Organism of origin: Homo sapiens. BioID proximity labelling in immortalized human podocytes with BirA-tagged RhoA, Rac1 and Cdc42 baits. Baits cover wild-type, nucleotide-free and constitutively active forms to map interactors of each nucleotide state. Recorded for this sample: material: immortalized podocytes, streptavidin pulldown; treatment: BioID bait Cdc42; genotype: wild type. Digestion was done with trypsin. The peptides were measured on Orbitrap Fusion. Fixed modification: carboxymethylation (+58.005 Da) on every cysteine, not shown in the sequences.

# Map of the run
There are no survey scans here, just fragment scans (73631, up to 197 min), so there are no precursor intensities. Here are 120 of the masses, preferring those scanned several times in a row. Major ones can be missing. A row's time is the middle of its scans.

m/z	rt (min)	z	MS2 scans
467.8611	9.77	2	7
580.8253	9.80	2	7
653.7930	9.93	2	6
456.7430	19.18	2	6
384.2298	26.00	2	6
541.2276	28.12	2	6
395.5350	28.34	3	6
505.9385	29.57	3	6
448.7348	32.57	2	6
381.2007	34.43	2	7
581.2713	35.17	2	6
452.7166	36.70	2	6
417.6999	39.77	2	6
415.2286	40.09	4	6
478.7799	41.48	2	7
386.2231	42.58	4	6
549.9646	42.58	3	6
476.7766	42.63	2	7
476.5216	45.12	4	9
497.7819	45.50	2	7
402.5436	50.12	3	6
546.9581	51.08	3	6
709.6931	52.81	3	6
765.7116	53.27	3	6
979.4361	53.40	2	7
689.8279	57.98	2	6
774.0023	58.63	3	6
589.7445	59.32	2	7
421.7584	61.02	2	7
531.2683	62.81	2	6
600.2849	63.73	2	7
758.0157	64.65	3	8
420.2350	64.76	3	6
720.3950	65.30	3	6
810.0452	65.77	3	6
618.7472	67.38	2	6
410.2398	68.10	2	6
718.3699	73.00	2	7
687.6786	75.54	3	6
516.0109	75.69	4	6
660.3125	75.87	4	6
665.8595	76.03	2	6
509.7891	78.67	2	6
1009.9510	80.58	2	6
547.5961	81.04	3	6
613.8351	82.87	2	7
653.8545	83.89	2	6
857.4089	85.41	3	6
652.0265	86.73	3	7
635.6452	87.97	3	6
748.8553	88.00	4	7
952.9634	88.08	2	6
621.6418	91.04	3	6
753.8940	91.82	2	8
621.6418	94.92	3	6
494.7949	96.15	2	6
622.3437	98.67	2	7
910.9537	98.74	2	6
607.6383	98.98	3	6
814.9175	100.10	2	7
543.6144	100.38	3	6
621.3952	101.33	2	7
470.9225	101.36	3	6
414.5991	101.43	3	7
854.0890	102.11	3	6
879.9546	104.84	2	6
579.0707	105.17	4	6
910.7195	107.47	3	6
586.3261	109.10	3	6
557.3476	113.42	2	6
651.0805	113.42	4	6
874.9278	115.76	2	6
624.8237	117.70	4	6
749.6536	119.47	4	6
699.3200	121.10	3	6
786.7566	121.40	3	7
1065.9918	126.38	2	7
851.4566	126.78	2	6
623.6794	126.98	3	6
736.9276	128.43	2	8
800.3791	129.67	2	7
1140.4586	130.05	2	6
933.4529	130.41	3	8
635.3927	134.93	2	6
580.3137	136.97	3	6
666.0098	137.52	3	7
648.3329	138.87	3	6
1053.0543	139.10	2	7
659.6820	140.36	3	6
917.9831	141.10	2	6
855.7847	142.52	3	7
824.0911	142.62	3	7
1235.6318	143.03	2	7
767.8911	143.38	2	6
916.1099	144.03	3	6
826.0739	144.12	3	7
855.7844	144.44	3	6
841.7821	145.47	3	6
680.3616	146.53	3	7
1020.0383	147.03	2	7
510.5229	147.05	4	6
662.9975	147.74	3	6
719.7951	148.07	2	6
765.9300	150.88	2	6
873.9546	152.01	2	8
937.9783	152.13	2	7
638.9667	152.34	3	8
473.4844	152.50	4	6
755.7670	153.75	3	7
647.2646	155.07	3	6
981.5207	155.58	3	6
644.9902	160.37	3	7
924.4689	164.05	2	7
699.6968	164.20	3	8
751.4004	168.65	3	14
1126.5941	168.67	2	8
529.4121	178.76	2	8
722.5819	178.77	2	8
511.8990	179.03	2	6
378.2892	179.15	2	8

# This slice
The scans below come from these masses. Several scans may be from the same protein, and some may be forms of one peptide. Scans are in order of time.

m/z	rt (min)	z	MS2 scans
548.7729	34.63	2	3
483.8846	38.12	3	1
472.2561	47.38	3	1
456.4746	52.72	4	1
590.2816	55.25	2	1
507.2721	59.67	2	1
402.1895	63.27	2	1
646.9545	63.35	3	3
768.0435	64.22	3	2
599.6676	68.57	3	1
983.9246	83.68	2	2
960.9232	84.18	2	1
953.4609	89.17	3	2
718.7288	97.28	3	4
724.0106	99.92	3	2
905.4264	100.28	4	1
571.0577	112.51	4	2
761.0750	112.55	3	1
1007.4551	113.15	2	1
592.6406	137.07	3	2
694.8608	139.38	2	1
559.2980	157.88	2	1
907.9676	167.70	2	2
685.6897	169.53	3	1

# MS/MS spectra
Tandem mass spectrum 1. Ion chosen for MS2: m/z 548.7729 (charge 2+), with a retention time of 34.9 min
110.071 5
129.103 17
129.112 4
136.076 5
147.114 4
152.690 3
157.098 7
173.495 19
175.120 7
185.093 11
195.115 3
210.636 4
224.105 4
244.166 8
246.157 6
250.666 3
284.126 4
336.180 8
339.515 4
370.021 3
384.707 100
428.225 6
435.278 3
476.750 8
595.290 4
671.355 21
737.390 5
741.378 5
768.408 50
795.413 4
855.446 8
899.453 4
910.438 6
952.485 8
Annotation:
mz,ion
157.098,int(SP-CO)
175.120,y1
185.093,int(SP)
195.115,int(PP)
224.105,b3-H2O
246.157,y2
336.180,y6 2+
384.707,y7 2+
428.225,y8 2+
476.750,y9 2+
671.355,y6
768.408,y7
855.446,y8
952.485,y9
Best candidate: GSPSPPQAEAR (confidence 99%)
From: SH3KBP1-binding protein 1 (SHKBP1, Q8TBC3)

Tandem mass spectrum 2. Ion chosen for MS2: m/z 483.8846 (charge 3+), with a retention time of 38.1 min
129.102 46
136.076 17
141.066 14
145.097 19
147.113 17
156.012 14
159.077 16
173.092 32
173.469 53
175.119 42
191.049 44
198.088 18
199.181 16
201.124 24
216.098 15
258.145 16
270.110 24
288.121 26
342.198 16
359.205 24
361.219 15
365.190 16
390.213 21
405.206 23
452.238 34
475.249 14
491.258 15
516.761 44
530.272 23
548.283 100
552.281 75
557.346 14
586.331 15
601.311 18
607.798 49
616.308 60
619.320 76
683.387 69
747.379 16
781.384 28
Annotation:
mz,ion
175.119,y1
191.049,a2
359.205,y6 2+
361.219,y3
452.238,y8 2+
516.761,y9 2+
552.281,y10 2+
607.798,y11-NH3 2+
616.308,y11 2+
Best candidate: GCQAEADRAEVSR (confidence 99%)
From: RRP12-like protein (RRP12, Q5JTH9)
Probable co-eluting peptide: ATDLGGTSQAGTSQR, 3+, precursor 483.90. Ions: b2 173.092, b3 288.121, y3 390.213, y4 491.258, y5 548.283, y6 619.320, y7 747.379

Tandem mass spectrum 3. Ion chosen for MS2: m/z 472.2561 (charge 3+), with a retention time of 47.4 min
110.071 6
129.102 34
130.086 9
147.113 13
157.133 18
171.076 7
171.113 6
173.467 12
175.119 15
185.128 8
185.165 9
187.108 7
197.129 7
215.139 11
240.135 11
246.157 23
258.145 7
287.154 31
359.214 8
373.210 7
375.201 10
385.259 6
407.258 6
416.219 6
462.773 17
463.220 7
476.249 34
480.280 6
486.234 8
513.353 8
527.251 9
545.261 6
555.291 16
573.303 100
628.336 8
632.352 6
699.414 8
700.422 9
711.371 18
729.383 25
Annotation:
mz,ion
157.133,a2
175.119,y1
185.128,b2
197.129,int(TL-H2O)
215.139,int(TL)
240.135,int(EK-H2O)
246.157,y2
258.145,int(EK)
287.154,y5 2+
375.201,y3
416.219,int(KGET)
476.249,y4
555.291,y5-H2O
573.303,y5
628.336,b6
711.371,b7-H2O
729.383,b7
Best candidate: AIEKGETLPTEAR (confidence 99%)
From: 5'-3' exoribonuclease 1 (XRN1, Q8IZH2)

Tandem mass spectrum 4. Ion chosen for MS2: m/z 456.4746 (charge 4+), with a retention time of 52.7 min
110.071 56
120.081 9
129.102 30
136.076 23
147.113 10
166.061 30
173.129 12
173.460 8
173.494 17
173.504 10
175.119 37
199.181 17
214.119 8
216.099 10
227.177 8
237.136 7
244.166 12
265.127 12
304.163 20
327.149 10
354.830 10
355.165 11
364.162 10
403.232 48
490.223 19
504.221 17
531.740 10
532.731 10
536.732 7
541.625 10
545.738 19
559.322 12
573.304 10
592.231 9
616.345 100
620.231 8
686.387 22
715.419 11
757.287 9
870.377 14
Annotation:
mz,ion
110.071,H immonium
166.061,b1
175.119,y1
214.119,int(VGG)
237.136,a2
265.127,b2
304.163,y2
403.232,y3
504.221,b8 2+
545.738,b9-H2O 2+
559.322,y5
592.231,a5
616.345,y6
620.231,b5
715.419,y7
757.287,b6
870.377,b7
Best candidate: [Formyl]-HVCGHHLHTVGGVVER (confidence 85%); alternatively anything else (confidence 15%)
From: RELT-like protein 1 (RELL1, Q8IUW5)

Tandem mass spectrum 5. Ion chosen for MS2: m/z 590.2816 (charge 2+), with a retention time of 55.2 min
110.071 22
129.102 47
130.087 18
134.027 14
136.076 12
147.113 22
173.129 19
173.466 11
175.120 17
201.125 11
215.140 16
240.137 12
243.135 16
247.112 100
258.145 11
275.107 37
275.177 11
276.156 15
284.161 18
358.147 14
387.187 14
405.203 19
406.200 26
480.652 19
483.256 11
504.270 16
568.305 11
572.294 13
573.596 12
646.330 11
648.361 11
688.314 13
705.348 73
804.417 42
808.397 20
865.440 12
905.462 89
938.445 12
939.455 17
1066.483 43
Annotation:
mz,ion
129.102,y1-H2O
130.087,y1-NH3
147.113,y1
173.129,int(TV-CO)
201.125,int(TV)
247.112,a2
258.145,y2-H2O
275.107,b2
276.156,y2
358.147,b3-H2O
387.187,y3-H2O
405.203,y3
504.270,y4
688.314,y6-NH3
705.348,y6
804.417,y7
905.462,y8
1066.483,y9
Best candidate: LCTVNSVEEK (confidence 99%)
From: SWI/SNF-related matrix-associated actin-dependent regulator of chromatin subfamily A member 4 (SMARCA4, P51532) (or a close relative)

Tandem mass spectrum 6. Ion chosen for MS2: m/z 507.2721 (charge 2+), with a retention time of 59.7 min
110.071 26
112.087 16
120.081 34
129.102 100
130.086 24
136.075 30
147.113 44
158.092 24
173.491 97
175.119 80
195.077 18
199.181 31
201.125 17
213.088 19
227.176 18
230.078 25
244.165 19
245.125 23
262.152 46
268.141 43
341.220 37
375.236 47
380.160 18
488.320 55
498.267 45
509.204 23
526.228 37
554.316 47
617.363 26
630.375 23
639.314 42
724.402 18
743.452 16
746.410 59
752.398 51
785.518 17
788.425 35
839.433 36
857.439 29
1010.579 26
Annotation:
mz,ion
112.087,R-NH3 immonium
158.092,y1-NH3
175.119,y1
199.181,int(LL-CO)
201.125,int(LS)
227.176,int(LL)
245.125,y2-NH3
262.152,y2
268.141,b2
375.236,y3
380.160,b3-NH3
488.320,y4
498.267,precursor-H2O 2+
509.204,b4-NH3
526.228,b4
617.363,y5
639.314,b5
724.402,a6
746.410,y6
752.398,b6
839.433,b7
Best candidate: [Gln->pyro-Glu]-QREELLSR (confidence 99%)
From: Golgi SNAP receptor complex member 2 (GOSR2, O14653)

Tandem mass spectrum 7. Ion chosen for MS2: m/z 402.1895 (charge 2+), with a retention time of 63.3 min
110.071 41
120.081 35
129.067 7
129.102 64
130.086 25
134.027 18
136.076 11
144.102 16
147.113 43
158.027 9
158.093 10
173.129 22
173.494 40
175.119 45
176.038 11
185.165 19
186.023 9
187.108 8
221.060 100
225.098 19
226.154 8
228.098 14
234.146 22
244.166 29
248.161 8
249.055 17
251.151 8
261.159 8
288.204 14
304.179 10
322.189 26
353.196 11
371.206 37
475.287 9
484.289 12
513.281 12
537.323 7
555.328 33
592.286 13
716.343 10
Annotation:
mz,ion
110.071,H immonium
129.102,y1-H2O
130.086,y1-NH3
147.113,y1
221.060,a2
225.098,int(HS)
234.146,y2
249.055,b2
251.151,int(IH)
322.189,int(AIH)
353.196,y3-H2O
371.206,y3
484.289,y4
537.323,y5-H2O
555.328,y5
716.343,y6
Best candidate: SCAIHSK (confidence 99%)
From: Small ribosomal subunit protein eS26 (RPS26, P62854) (or a close relative)

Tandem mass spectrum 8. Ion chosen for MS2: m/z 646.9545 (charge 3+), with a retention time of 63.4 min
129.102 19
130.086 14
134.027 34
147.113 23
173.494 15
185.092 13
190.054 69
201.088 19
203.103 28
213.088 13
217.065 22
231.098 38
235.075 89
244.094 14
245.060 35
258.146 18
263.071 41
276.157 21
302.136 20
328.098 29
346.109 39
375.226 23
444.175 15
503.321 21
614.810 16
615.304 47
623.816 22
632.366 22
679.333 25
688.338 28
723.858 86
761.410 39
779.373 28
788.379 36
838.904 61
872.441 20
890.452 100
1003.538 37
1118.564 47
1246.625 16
Annotation:
mz,ion
129.102,y1-H2O
130.086,y1-NH3
134.027,a1
147.113,y1
185.092,int(TT-H2O)
201.088,int(EA)
203.103,int(TT)
213.088,int(TE-H2O)
231.098,int(TE)
235.075,a2
244.094,int(QD)
245.060,b2-H2O
258.146,y2-H2O
263.071,b2
276.157,y2
302.136,int(TEA)
346.109,b3-H2O
375.226,y3
444.175,int(AEQD)
503.321,y4
614.810,y10-H2O 2+
615.304,y10-NH3 2+
623.816,y10 2+
632.366,y5
679.333,y11-H2O 2+
688.338,y11 2+
723.858,y12 2+
761.410,y6
779.373,y13-H2O 2+
788.379,y13 2+
838.904,y14 2+
872.441,y7-H2O
890.452,y7
1003.538,y8
1118.564,y9
1246.625,y10
Best candidate: CTTEAEQDIEEEKVEK (confidence 99%)
From: RELT-like protein 1 (RELL1, Q8IUW5)

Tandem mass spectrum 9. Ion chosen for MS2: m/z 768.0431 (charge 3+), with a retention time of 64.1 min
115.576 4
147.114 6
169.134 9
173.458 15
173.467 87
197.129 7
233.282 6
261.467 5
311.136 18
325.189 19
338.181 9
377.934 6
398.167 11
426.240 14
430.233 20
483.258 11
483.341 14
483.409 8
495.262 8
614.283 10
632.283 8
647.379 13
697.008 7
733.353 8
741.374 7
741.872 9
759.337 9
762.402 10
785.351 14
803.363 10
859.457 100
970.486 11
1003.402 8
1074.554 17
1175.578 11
Annotation:
mz,ion
147.114,y1
169.134,int(PV-CO)
197.129,int(PV)
311.136,b3-H2O
325.189,int(PVQ)
398.167,b4-H2O
426.240,int(TPVQ)
430.233,y8 2+
614.283,int(PDSSNI)
647.379,y6
741.872,y14-NH3 2+
762.402,y7
785.351,b8-H2O
803.363,b8
859.457,y8
970.486,y9-NH3
1074.554,y10
Best candidate: EAQSSQATPVQTSQPDSSNIVK (confidence 90%)
From: 5'-3' exoribonuclease 1 (XRN1, Q8IZH2)

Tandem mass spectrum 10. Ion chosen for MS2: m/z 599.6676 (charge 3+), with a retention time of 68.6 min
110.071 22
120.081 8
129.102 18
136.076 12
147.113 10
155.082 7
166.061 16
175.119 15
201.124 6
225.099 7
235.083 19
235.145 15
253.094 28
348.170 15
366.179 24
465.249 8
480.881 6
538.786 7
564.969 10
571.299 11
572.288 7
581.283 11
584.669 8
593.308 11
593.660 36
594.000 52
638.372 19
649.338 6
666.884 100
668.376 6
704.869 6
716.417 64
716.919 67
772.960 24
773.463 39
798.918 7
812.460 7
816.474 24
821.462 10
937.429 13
Annotation:
mz,ion
110.071,H immonium
155.082,int(GP)
166.061,b1
175.119,y1
201.124,int(SL)
225.099,a2
235.083,b2-H2O
253.094,b2
348.170,b3-H2O
366.179,b3
465.249,b4
594.000,precursor-NH3 3+
638.372,y12 2+
666.884,y13 2+
716.417,y14 2+
716.919,y14 2+ iso1
772.960,y15 2+
773.463,y15 2+ iso1
816.474,y16 2+
Best candidate: [Formyl]-HSLVGPQQLGGRPAPVR (confidence 40%); alternatively anything else (confidence 60%)
From: SH3KBP1-binding protein 1 (SHKBP1, Q8TBC3), if the peptide is right

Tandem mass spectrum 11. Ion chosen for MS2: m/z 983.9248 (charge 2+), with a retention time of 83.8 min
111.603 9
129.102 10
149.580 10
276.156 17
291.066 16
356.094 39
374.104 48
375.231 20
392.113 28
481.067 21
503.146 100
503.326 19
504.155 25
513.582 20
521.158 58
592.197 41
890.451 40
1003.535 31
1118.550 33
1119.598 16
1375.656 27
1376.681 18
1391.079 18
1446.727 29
Compared with scan 8, the neutral mass is about 27.99 Da heavier. Recurring here: that scan's y2, y3, y4, y7, y8 and y9. Moved by the same mass: scan 8's b2 to 291.066.
Annotation:
mz,ion
129.102,y1-H2O
276.156,y2
291.066,b2
374.104,b3-H2O
375.231,y3
392.113,b3
503.146,b4-H2O
503.326,y4
521.158,b4
592.197,b5
890.451,y7
1003.535,y8
1118.550,y9
1375.656,y11
Best candidate: [Formyl]-CTTEAEQDIEEEKVEK (confidence 90%)
From: RELT-like protein 1 (RELL1, Q8IUW5)

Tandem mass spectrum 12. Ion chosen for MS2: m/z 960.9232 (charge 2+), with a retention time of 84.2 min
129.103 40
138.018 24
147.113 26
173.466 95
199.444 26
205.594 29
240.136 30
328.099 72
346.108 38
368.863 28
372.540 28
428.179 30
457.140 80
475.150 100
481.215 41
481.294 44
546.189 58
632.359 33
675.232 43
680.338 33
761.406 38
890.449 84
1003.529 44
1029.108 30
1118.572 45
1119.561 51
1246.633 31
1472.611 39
Annotation:
mz,ion
129.103,y1-H2O
147.113,y1
328.099,b3-H2O
346.108,b3
457.140,b4-H2O
475.150,b4
546.189,b5
632.359,y5
675.232,b6
761.406,y6
890.449,y7
1003.529,y8
1118.572,y9
1246.633,y10
Best candidate: CT[Dehydrated]TEAEQDIEEEKVEK (confidence 45%); alternatively CTT[Dehydrated]EAEQDIEEEKVEK (confidence 40%)
From: RELT-like protein 1 (RELL1, Q8IUW5)

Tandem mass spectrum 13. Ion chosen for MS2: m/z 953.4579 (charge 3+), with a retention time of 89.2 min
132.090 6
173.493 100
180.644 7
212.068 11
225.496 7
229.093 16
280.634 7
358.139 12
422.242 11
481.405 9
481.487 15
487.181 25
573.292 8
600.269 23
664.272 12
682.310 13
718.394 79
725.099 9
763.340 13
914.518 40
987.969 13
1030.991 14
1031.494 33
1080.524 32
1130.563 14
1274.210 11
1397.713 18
Annotation:
mz,ion
212.068,b2-NH3
229.093,b2
358.139,b3
422.242,y3
487.181,b4
600.269,b5
682.310,b6-NH3
718.394,y6
914.518,y8
1030.991,y18 2+
1031.494,y18 2+ iso1
1080.524,y19 2+
1397.713,y12
Best candidate: NNEELVVSASCKEPEQEPVPAQFQK (confidence 90%)
From: Zinc finger protein 512 (ZNF512, Q96ME7)

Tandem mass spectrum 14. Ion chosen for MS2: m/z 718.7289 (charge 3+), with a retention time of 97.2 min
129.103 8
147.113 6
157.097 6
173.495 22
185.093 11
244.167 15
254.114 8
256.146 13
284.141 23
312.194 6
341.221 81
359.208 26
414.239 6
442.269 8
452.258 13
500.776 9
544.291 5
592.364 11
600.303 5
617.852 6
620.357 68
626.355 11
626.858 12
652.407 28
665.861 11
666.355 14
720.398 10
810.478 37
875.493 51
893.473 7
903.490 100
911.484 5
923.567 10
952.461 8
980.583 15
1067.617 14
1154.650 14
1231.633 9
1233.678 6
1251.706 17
Annotation:
mz,ion
129.103,y1-H2O
147.113,y1
157.097,int(PS-CO)
185.093,int(PS)
244.167,y2
256.146,int(PW-CO)
284.141,int(PW)
312.194,int(TPL)
341.221,y3
359.208,b7 2+
442.269,y4
500.776,b9 2+
544.291,b10 2+
592.364,a6
620.357,b6
626.355,y13 2+
626.858,y13 2+ iso1
652.407,y6
810.478,y8
875.493,a8
903.490,b8
923.567,y9
980.583,y10
1067.617,y11
1154.650,y12
1231.633,b12
1251.706,y13
Best candidate: RPPTPAPWPSSGLGTPLTPPK (confidence 99%)
From: SH3KBP1-binding protein 1 (SHKBP1, Q8TBC3)

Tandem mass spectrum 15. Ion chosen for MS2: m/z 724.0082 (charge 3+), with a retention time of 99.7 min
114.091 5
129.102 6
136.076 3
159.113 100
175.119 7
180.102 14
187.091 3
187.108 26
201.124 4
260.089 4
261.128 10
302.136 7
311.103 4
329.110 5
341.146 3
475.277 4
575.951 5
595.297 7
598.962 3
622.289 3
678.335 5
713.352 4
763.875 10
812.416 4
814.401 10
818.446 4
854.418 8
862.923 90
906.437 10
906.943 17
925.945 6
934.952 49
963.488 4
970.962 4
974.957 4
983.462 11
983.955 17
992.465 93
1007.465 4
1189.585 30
Annotation:
mz,ion
159.113,a2
175.119,y1
187.108,b2
201.124,int(TV)
260.089,int(DGS)
302.136,b3
341.146,b4-H2O
475.277,y4
595.297,y10-H2O 2+
713.352,y12 2+
763.875,y13 2+
814.401,y14 2+
854.418,y15-NH3 2+
862.923,y15 2+
906.437,y16 2+
906.943,y16 2+ iso1
925.945,y17-H2O 2+
934.952,y17 2+
983.462,y18-H2O 2+
983.955,y18-NH3 2+
992.465,y18 2+
1007.465,y8
1189.585,y10-H2O
Best candidate: SVDGSPTTAFTVLECEGSRR (confidence 99%)
From: SH3KBP1-binding protein 1 (SHKBP1, Q8TBC3)

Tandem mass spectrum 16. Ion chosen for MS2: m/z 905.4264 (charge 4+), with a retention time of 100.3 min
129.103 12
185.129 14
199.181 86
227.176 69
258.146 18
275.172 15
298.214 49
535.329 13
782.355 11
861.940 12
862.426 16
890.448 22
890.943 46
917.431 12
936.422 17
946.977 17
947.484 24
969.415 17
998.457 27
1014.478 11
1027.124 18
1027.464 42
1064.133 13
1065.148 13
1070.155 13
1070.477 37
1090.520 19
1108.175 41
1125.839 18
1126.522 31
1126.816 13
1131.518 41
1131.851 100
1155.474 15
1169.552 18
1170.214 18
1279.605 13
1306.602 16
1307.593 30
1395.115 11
Annotation:
mz,ion
129.103,y1-H2O
185.129,int(LA)
199.181,a2
227.176,b2
258.146,y2-NH3
275.172,y2
298.214,b3
535.329,y4
861.940,y14 2+
890.448,y15 2+
890.943,y15 2+ iso1
946.977,y16 2+
947.484,y16 2+ iso1
1027.124,y29 3+
1027.464,y29 3+ iso1
1070.155,y30 3+
1070.477,b22-NH3 2+
1131.518,y32 3+
1131.851,y32 3+ iso1
1306.602,y24 2+
1307.593,b26 2+
1395.115,y26-NH3 2+
Best candidate: ILALESADGHGGCSAGNDIGPYGERDDQQVFIQK (confidence 90%)
From: SH3KBP1-binding protein 1 (SHKBP1, Q8TBC3)

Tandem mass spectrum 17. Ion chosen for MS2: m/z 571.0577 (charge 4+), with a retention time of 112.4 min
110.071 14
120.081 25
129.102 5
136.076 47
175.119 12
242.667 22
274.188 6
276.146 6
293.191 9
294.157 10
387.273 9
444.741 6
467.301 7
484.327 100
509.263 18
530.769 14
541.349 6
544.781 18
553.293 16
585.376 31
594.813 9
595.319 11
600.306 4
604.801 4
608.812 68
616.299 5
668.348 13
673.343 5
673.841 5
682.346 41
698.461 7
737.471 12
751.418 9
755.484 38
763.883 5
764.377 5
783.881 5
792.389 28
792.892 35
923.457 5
Annotation:
mz,ion
110.071,H immonium
120.081,F immonium
129.102,a2
136.076,Y immonium
175.119,y1
242.667,y4 2+
274.188,y2
276.146,b3-H2O
293.191,y5 2+
294.157,b3
387.273,y3
444.741,b9 2+
467.301,y4-NH3
484.327,y4
509.263,b10 2+
544.781,b11 2+
585.376,y5
608.812,b12 2+
673.343,b13-H2O 2+
673.841,b13-NH3 2+
682.346,b13 2+
698.461,y6
737.471,y7-H2O
751.418,b8
755.484,y7
763.883,b14 2+
783.881,b15-NH3 2+
792.389,b15 2+
792.892,b15 2+ iso1
Best candidate: GVHGSSLLHEAQFYGLTPLVR (confidence 99%)
From: SH3KBP1-binding protein 1 (SHKBP1, Q8TBC3)

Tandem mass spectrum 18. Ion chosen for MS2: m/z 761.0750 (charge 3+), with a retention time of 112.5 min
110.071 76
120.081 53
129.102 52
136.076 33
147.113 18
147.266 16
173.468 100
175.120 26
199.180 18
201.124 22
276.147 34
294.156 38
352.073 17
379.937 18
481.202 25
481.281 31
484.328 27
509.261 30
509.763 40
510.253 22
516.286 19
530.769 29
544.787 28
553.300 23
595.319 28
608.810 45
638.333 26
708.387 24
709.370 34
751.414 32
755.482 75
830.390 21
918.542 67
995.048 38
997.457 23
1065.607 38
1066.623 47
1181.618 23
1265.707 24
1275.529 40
The same neutral mass as scan 17, in a different charge state and at about the same time. Shared peaks include that scan's b3, b8, b10 2+, b11 2+, b12 2+, y1, y4 and y7.
Annotation:
mz,ion
110.071,H immonium
120.081,F immonium
129.102,a2
136.076,Y immonium
175.120,y1
201.124,int(SL)
276.147,b3-H2O
294.156,b3
484.328,y4
509.261,b10 2+
544.787,b11 2+
608.810,b12 2+
638.333,b7
751.414,b8
755.482,y7
918.542,y8
1065.607,y9
Best candidate: GVHGSSLLHEAQFYGLTPLVR (confidence 99%)
From: SH3KBP1-binding protein 1 (SHKBP1, Q8TBC3)

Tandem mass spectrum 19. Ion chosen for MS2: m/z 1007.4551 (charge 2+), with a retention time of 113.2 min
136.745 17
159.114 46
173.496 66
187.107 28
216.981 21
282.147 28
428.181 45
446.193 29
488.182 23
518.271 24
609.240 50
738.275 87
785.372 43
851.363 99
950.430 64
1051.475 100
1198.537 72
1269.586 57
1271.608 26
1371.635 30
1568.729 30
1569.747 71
Annotation:
mz,ion
159.114,a2
187.107,b2
428.181,b5-H2O
446.193,b5
609.240,y5
738.275,y6
851.363,y7
950.430,y8
1051.475,y9
1198.537,y10
1269.586,y11
1568.729,y14
Best candidate: SVDGSPTTAFTVLECEGSR (confidence 99%)
From: SH3KBP1-binding protein 1 (SHKBP1, Q8TBC3)

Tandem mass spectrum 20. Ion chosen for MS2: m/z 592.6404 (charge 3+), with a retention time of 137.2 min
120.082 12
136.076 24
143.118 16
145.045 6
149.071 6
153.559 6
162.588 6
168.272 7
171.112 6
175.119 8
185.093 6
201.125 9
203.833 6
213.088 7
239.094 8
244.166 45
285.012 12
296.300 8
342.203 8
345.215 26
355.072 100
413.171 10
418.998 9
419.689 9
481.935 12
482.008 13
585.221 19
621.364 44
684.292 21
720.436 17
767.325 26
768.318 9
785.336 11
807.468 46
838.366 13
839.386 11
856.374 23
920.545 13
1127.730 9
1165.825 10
Annotation:
mz,ion
136.076,Y immonium
185.093,a2
201.125,int(VT)
213.088,b2
244.166,y2
345.215,y3
413.171,b4
585.221,b6
621.364,y5
684.292,b7
720.436,y6
767.325,b8-H2O
785.336,b8
807.468,y7
838.366,b9-H2O
856.374,b9
920.545,y8
Best candidate: DPAEDGVTALSVYLTPK (confidence 99%)
From: SH3KBP1-binding protein 1 (SHKBP1, Q8TBC3)

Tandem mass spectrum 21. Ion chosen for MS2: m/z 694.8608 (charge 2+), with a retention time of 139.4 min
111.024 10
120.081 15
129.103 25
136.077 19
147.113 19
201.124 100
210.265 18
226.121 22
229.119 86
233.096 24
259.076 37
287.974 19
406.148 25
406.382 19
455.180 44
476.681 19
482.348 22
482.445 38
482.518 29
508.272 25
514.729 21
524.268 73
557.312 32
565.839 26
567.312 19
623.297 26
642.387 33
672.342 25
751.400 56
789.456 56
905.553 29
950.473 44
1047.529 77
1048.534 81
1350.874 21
Annotation:
mz,ion
120.081,F immonium
129.103,y1-H2O
147.113,y1
201.124,a2
229.119,b2
259.076,int(PC)
406.148,int(PCF)
524.268,y9 2+
642.387,y6
789.456,y7
950.473,y8
1047.529,y9
1048.534,y9 iso1
Best candidate: DLLPCFPEGLVK (confidence 99%)
From: RRP12-like protein (RRP12, Q5JTH9)

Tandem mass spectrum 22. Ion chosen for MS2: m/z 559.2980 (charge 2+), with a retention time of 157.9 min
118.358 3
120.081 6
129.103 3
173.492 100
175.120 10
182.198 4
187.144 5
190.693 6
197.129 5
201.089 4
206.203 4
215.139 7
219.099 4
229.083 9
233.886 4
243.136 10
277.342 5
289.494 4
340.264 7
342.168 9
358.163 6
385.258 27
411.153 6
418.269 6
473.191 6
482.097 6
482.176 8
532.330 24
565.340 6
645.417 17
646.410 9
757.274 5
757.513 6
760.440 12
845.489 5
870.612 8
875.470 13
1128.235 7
Annotation:
mz,ion
120.081,F immonium
175.120,y1
215.139,a2
243.136,b2
358.163,b3
385.258,y3
473.191,b4
532.330,y4
645.417,y5
760.440,y6
875.470,y7
Best candidate: [Formyl]-TLDDLFPLR (confidence 85%); alternatively anything else (confidence 15%)
From: 5'-3' exoribonuclease 1 (XRN1, Q8IZH2)

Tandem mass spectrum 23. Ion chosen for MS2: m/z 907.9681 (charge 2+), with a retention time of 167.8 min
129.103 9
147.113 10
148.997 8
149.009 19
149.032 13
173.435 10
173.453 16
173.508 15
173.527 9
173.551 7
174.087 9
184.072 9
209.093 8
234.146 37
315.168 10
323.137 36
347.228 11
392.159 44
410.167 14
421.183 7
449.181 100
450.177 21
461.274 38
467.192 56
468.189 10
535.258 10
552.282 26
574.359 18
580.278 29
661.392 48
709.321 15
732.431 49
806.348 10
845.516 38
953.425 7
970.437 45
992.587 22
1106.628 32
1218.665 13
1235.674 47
Annotation:
mz,ion
129.103,y1-H2O
147.113,y1
209.093,b2
234.146,y2
315.168,int(SLN)
323.137,b3
347.228,y3
392.159,b4-H2O
410.167,b4
449.181,b5-H2O
461.274,y4
467.192,b5
552.282,a6
574.359,y5
580.278,b6
661.392,y6
709.321,b7
732.431,y7
845.516,y8
970.437,b9
992.587,y9
1106.628,y10
1235.674,y11
Best candidate: [Gln->pyro-Glu]-QPNSGIENFLASLNISK (confidence 99%)
From: 5'-3' exoribonuclease 1 (XRN1, Q8IZH2)

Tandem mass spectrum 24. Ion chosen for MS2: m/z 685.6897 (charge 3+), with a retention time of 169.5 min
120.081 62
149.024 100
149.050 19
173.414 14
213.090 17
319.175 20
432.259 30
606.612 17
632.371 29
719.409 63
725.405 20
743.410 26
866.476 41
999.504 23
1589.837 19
Annotation:
mz,ion
120.081,F immonium
213.090,b2-NH3
319.175,y3
432.259,y4
632.371,y6
719.409,y7
725.405,b6-H2O
743.410,b6
866.476,y8
Best candidate: QTLTWIPDSFFSSLLSGR (confidence 90%)
From: SH3KBP1-binding protein 1 (SHKBP1, Q8TBC3)

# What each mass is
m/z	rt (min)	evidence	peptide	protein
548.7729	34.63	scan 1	GSPSPPQAEAR	SHKBP1
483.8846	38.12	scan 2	GCQAEADRAEVSR	RRP12
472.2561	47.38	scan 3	AIEKGETLPTEAR	XRN1
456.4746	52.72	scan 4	[Formyl]-HVCGHHLHTVGGVVER	RELL1
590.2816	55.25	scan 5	LCTVNSVEEK	SMARCA4 (or a close relative)
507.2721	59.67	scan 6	[Gln->pyro-Glu]-QREELLSR	GOSR2
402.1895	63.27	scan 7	SCAIHSK	RPS26 (or a close relative)
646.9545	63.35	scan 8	CTTEAEQDIEEEKVEK	RELL1
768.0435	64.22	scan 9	EAQSSQATPVQTSQPDSSNIVK	XRN1
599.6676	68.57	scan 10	[Formyl]-HSLVGPQQLGGRPAPVR (only a guess)	SHKBP1, if the peptide is right
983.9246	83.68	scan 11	[Formyl]-CTTEAEQDIEEEKVEK	RELL1
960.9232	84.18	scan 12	CT[Dehydrated]TEAEQDIEEEKVEK (site uncertain)	RELL1
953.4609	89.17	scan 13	NNEELVVSASCKEPEQEPVPAQFQK	ZNF512
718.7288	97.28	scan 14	RPPTPAPWPSSGLGTPLTPPK	SHKBP1
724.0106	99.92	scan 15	SVDGSPTTAFTVLECEGSRR	SHKBP1
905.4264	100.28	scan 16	ILALESADGHGGCSAGNDIGPYGERDDQQVFIQK	SHKBP1
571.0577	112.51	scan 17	GVHGSSLLHEAQFYGLTPLVR	SHKBP1
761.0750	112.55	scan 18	GVHGSSLLHEAQFYGLTPLVR	SHKBP1
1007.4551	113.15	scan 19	SVDGSPTTAFTVLECEGSR	SHKBP1
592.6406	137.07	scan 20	DPAEDGVTALSVYLTPK	SHKBP1
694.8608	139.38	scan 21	DLLPCFPEGLVK	RRP12
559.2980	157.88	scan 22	[Formyl]-TLDDLFPLR	XRN1
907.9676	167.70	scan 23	[Gln->pyro-Glu]-QPNSGIENFLASLNISK	XRN1
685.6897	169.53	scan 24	QTLTWIPDSFFSSLLSGR	SHKBP1

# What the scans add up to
- Scans 1, 14, 15, 16, 17, 18, 19, 20 and 24: 8 peptides of SH3KBP1-binding protein 1 (SHKBP1, Q8TBC3). These scans cover residues 35-52, 88-108, 371-387, 479-512, 536-555, 646-656 and 679-699 of its 707 residues. Scan 10 may belong here too.
- Scans 2 and 21: 2 peptides of RRP12-like protein (RRP12, Q5JTH9). These scans cover residues 313-324 and 672-684 of its 1297 residues.
- Scans 3, 9, 22 and 23: 4 peptides of 5'-3' exoribonuclease 1 (XRN1, Q8IZH2). These scans cover residues 115-127, 848-856, 1313-1329 and 1622-1643 of its 1706 residues.
- Scans 4, 8, 11 and 12: 2 peptides of RELT-like protein 1 (RELL1, Q8IUW5). These scans cover residues 88-103 and 174-189 of its 271 residues.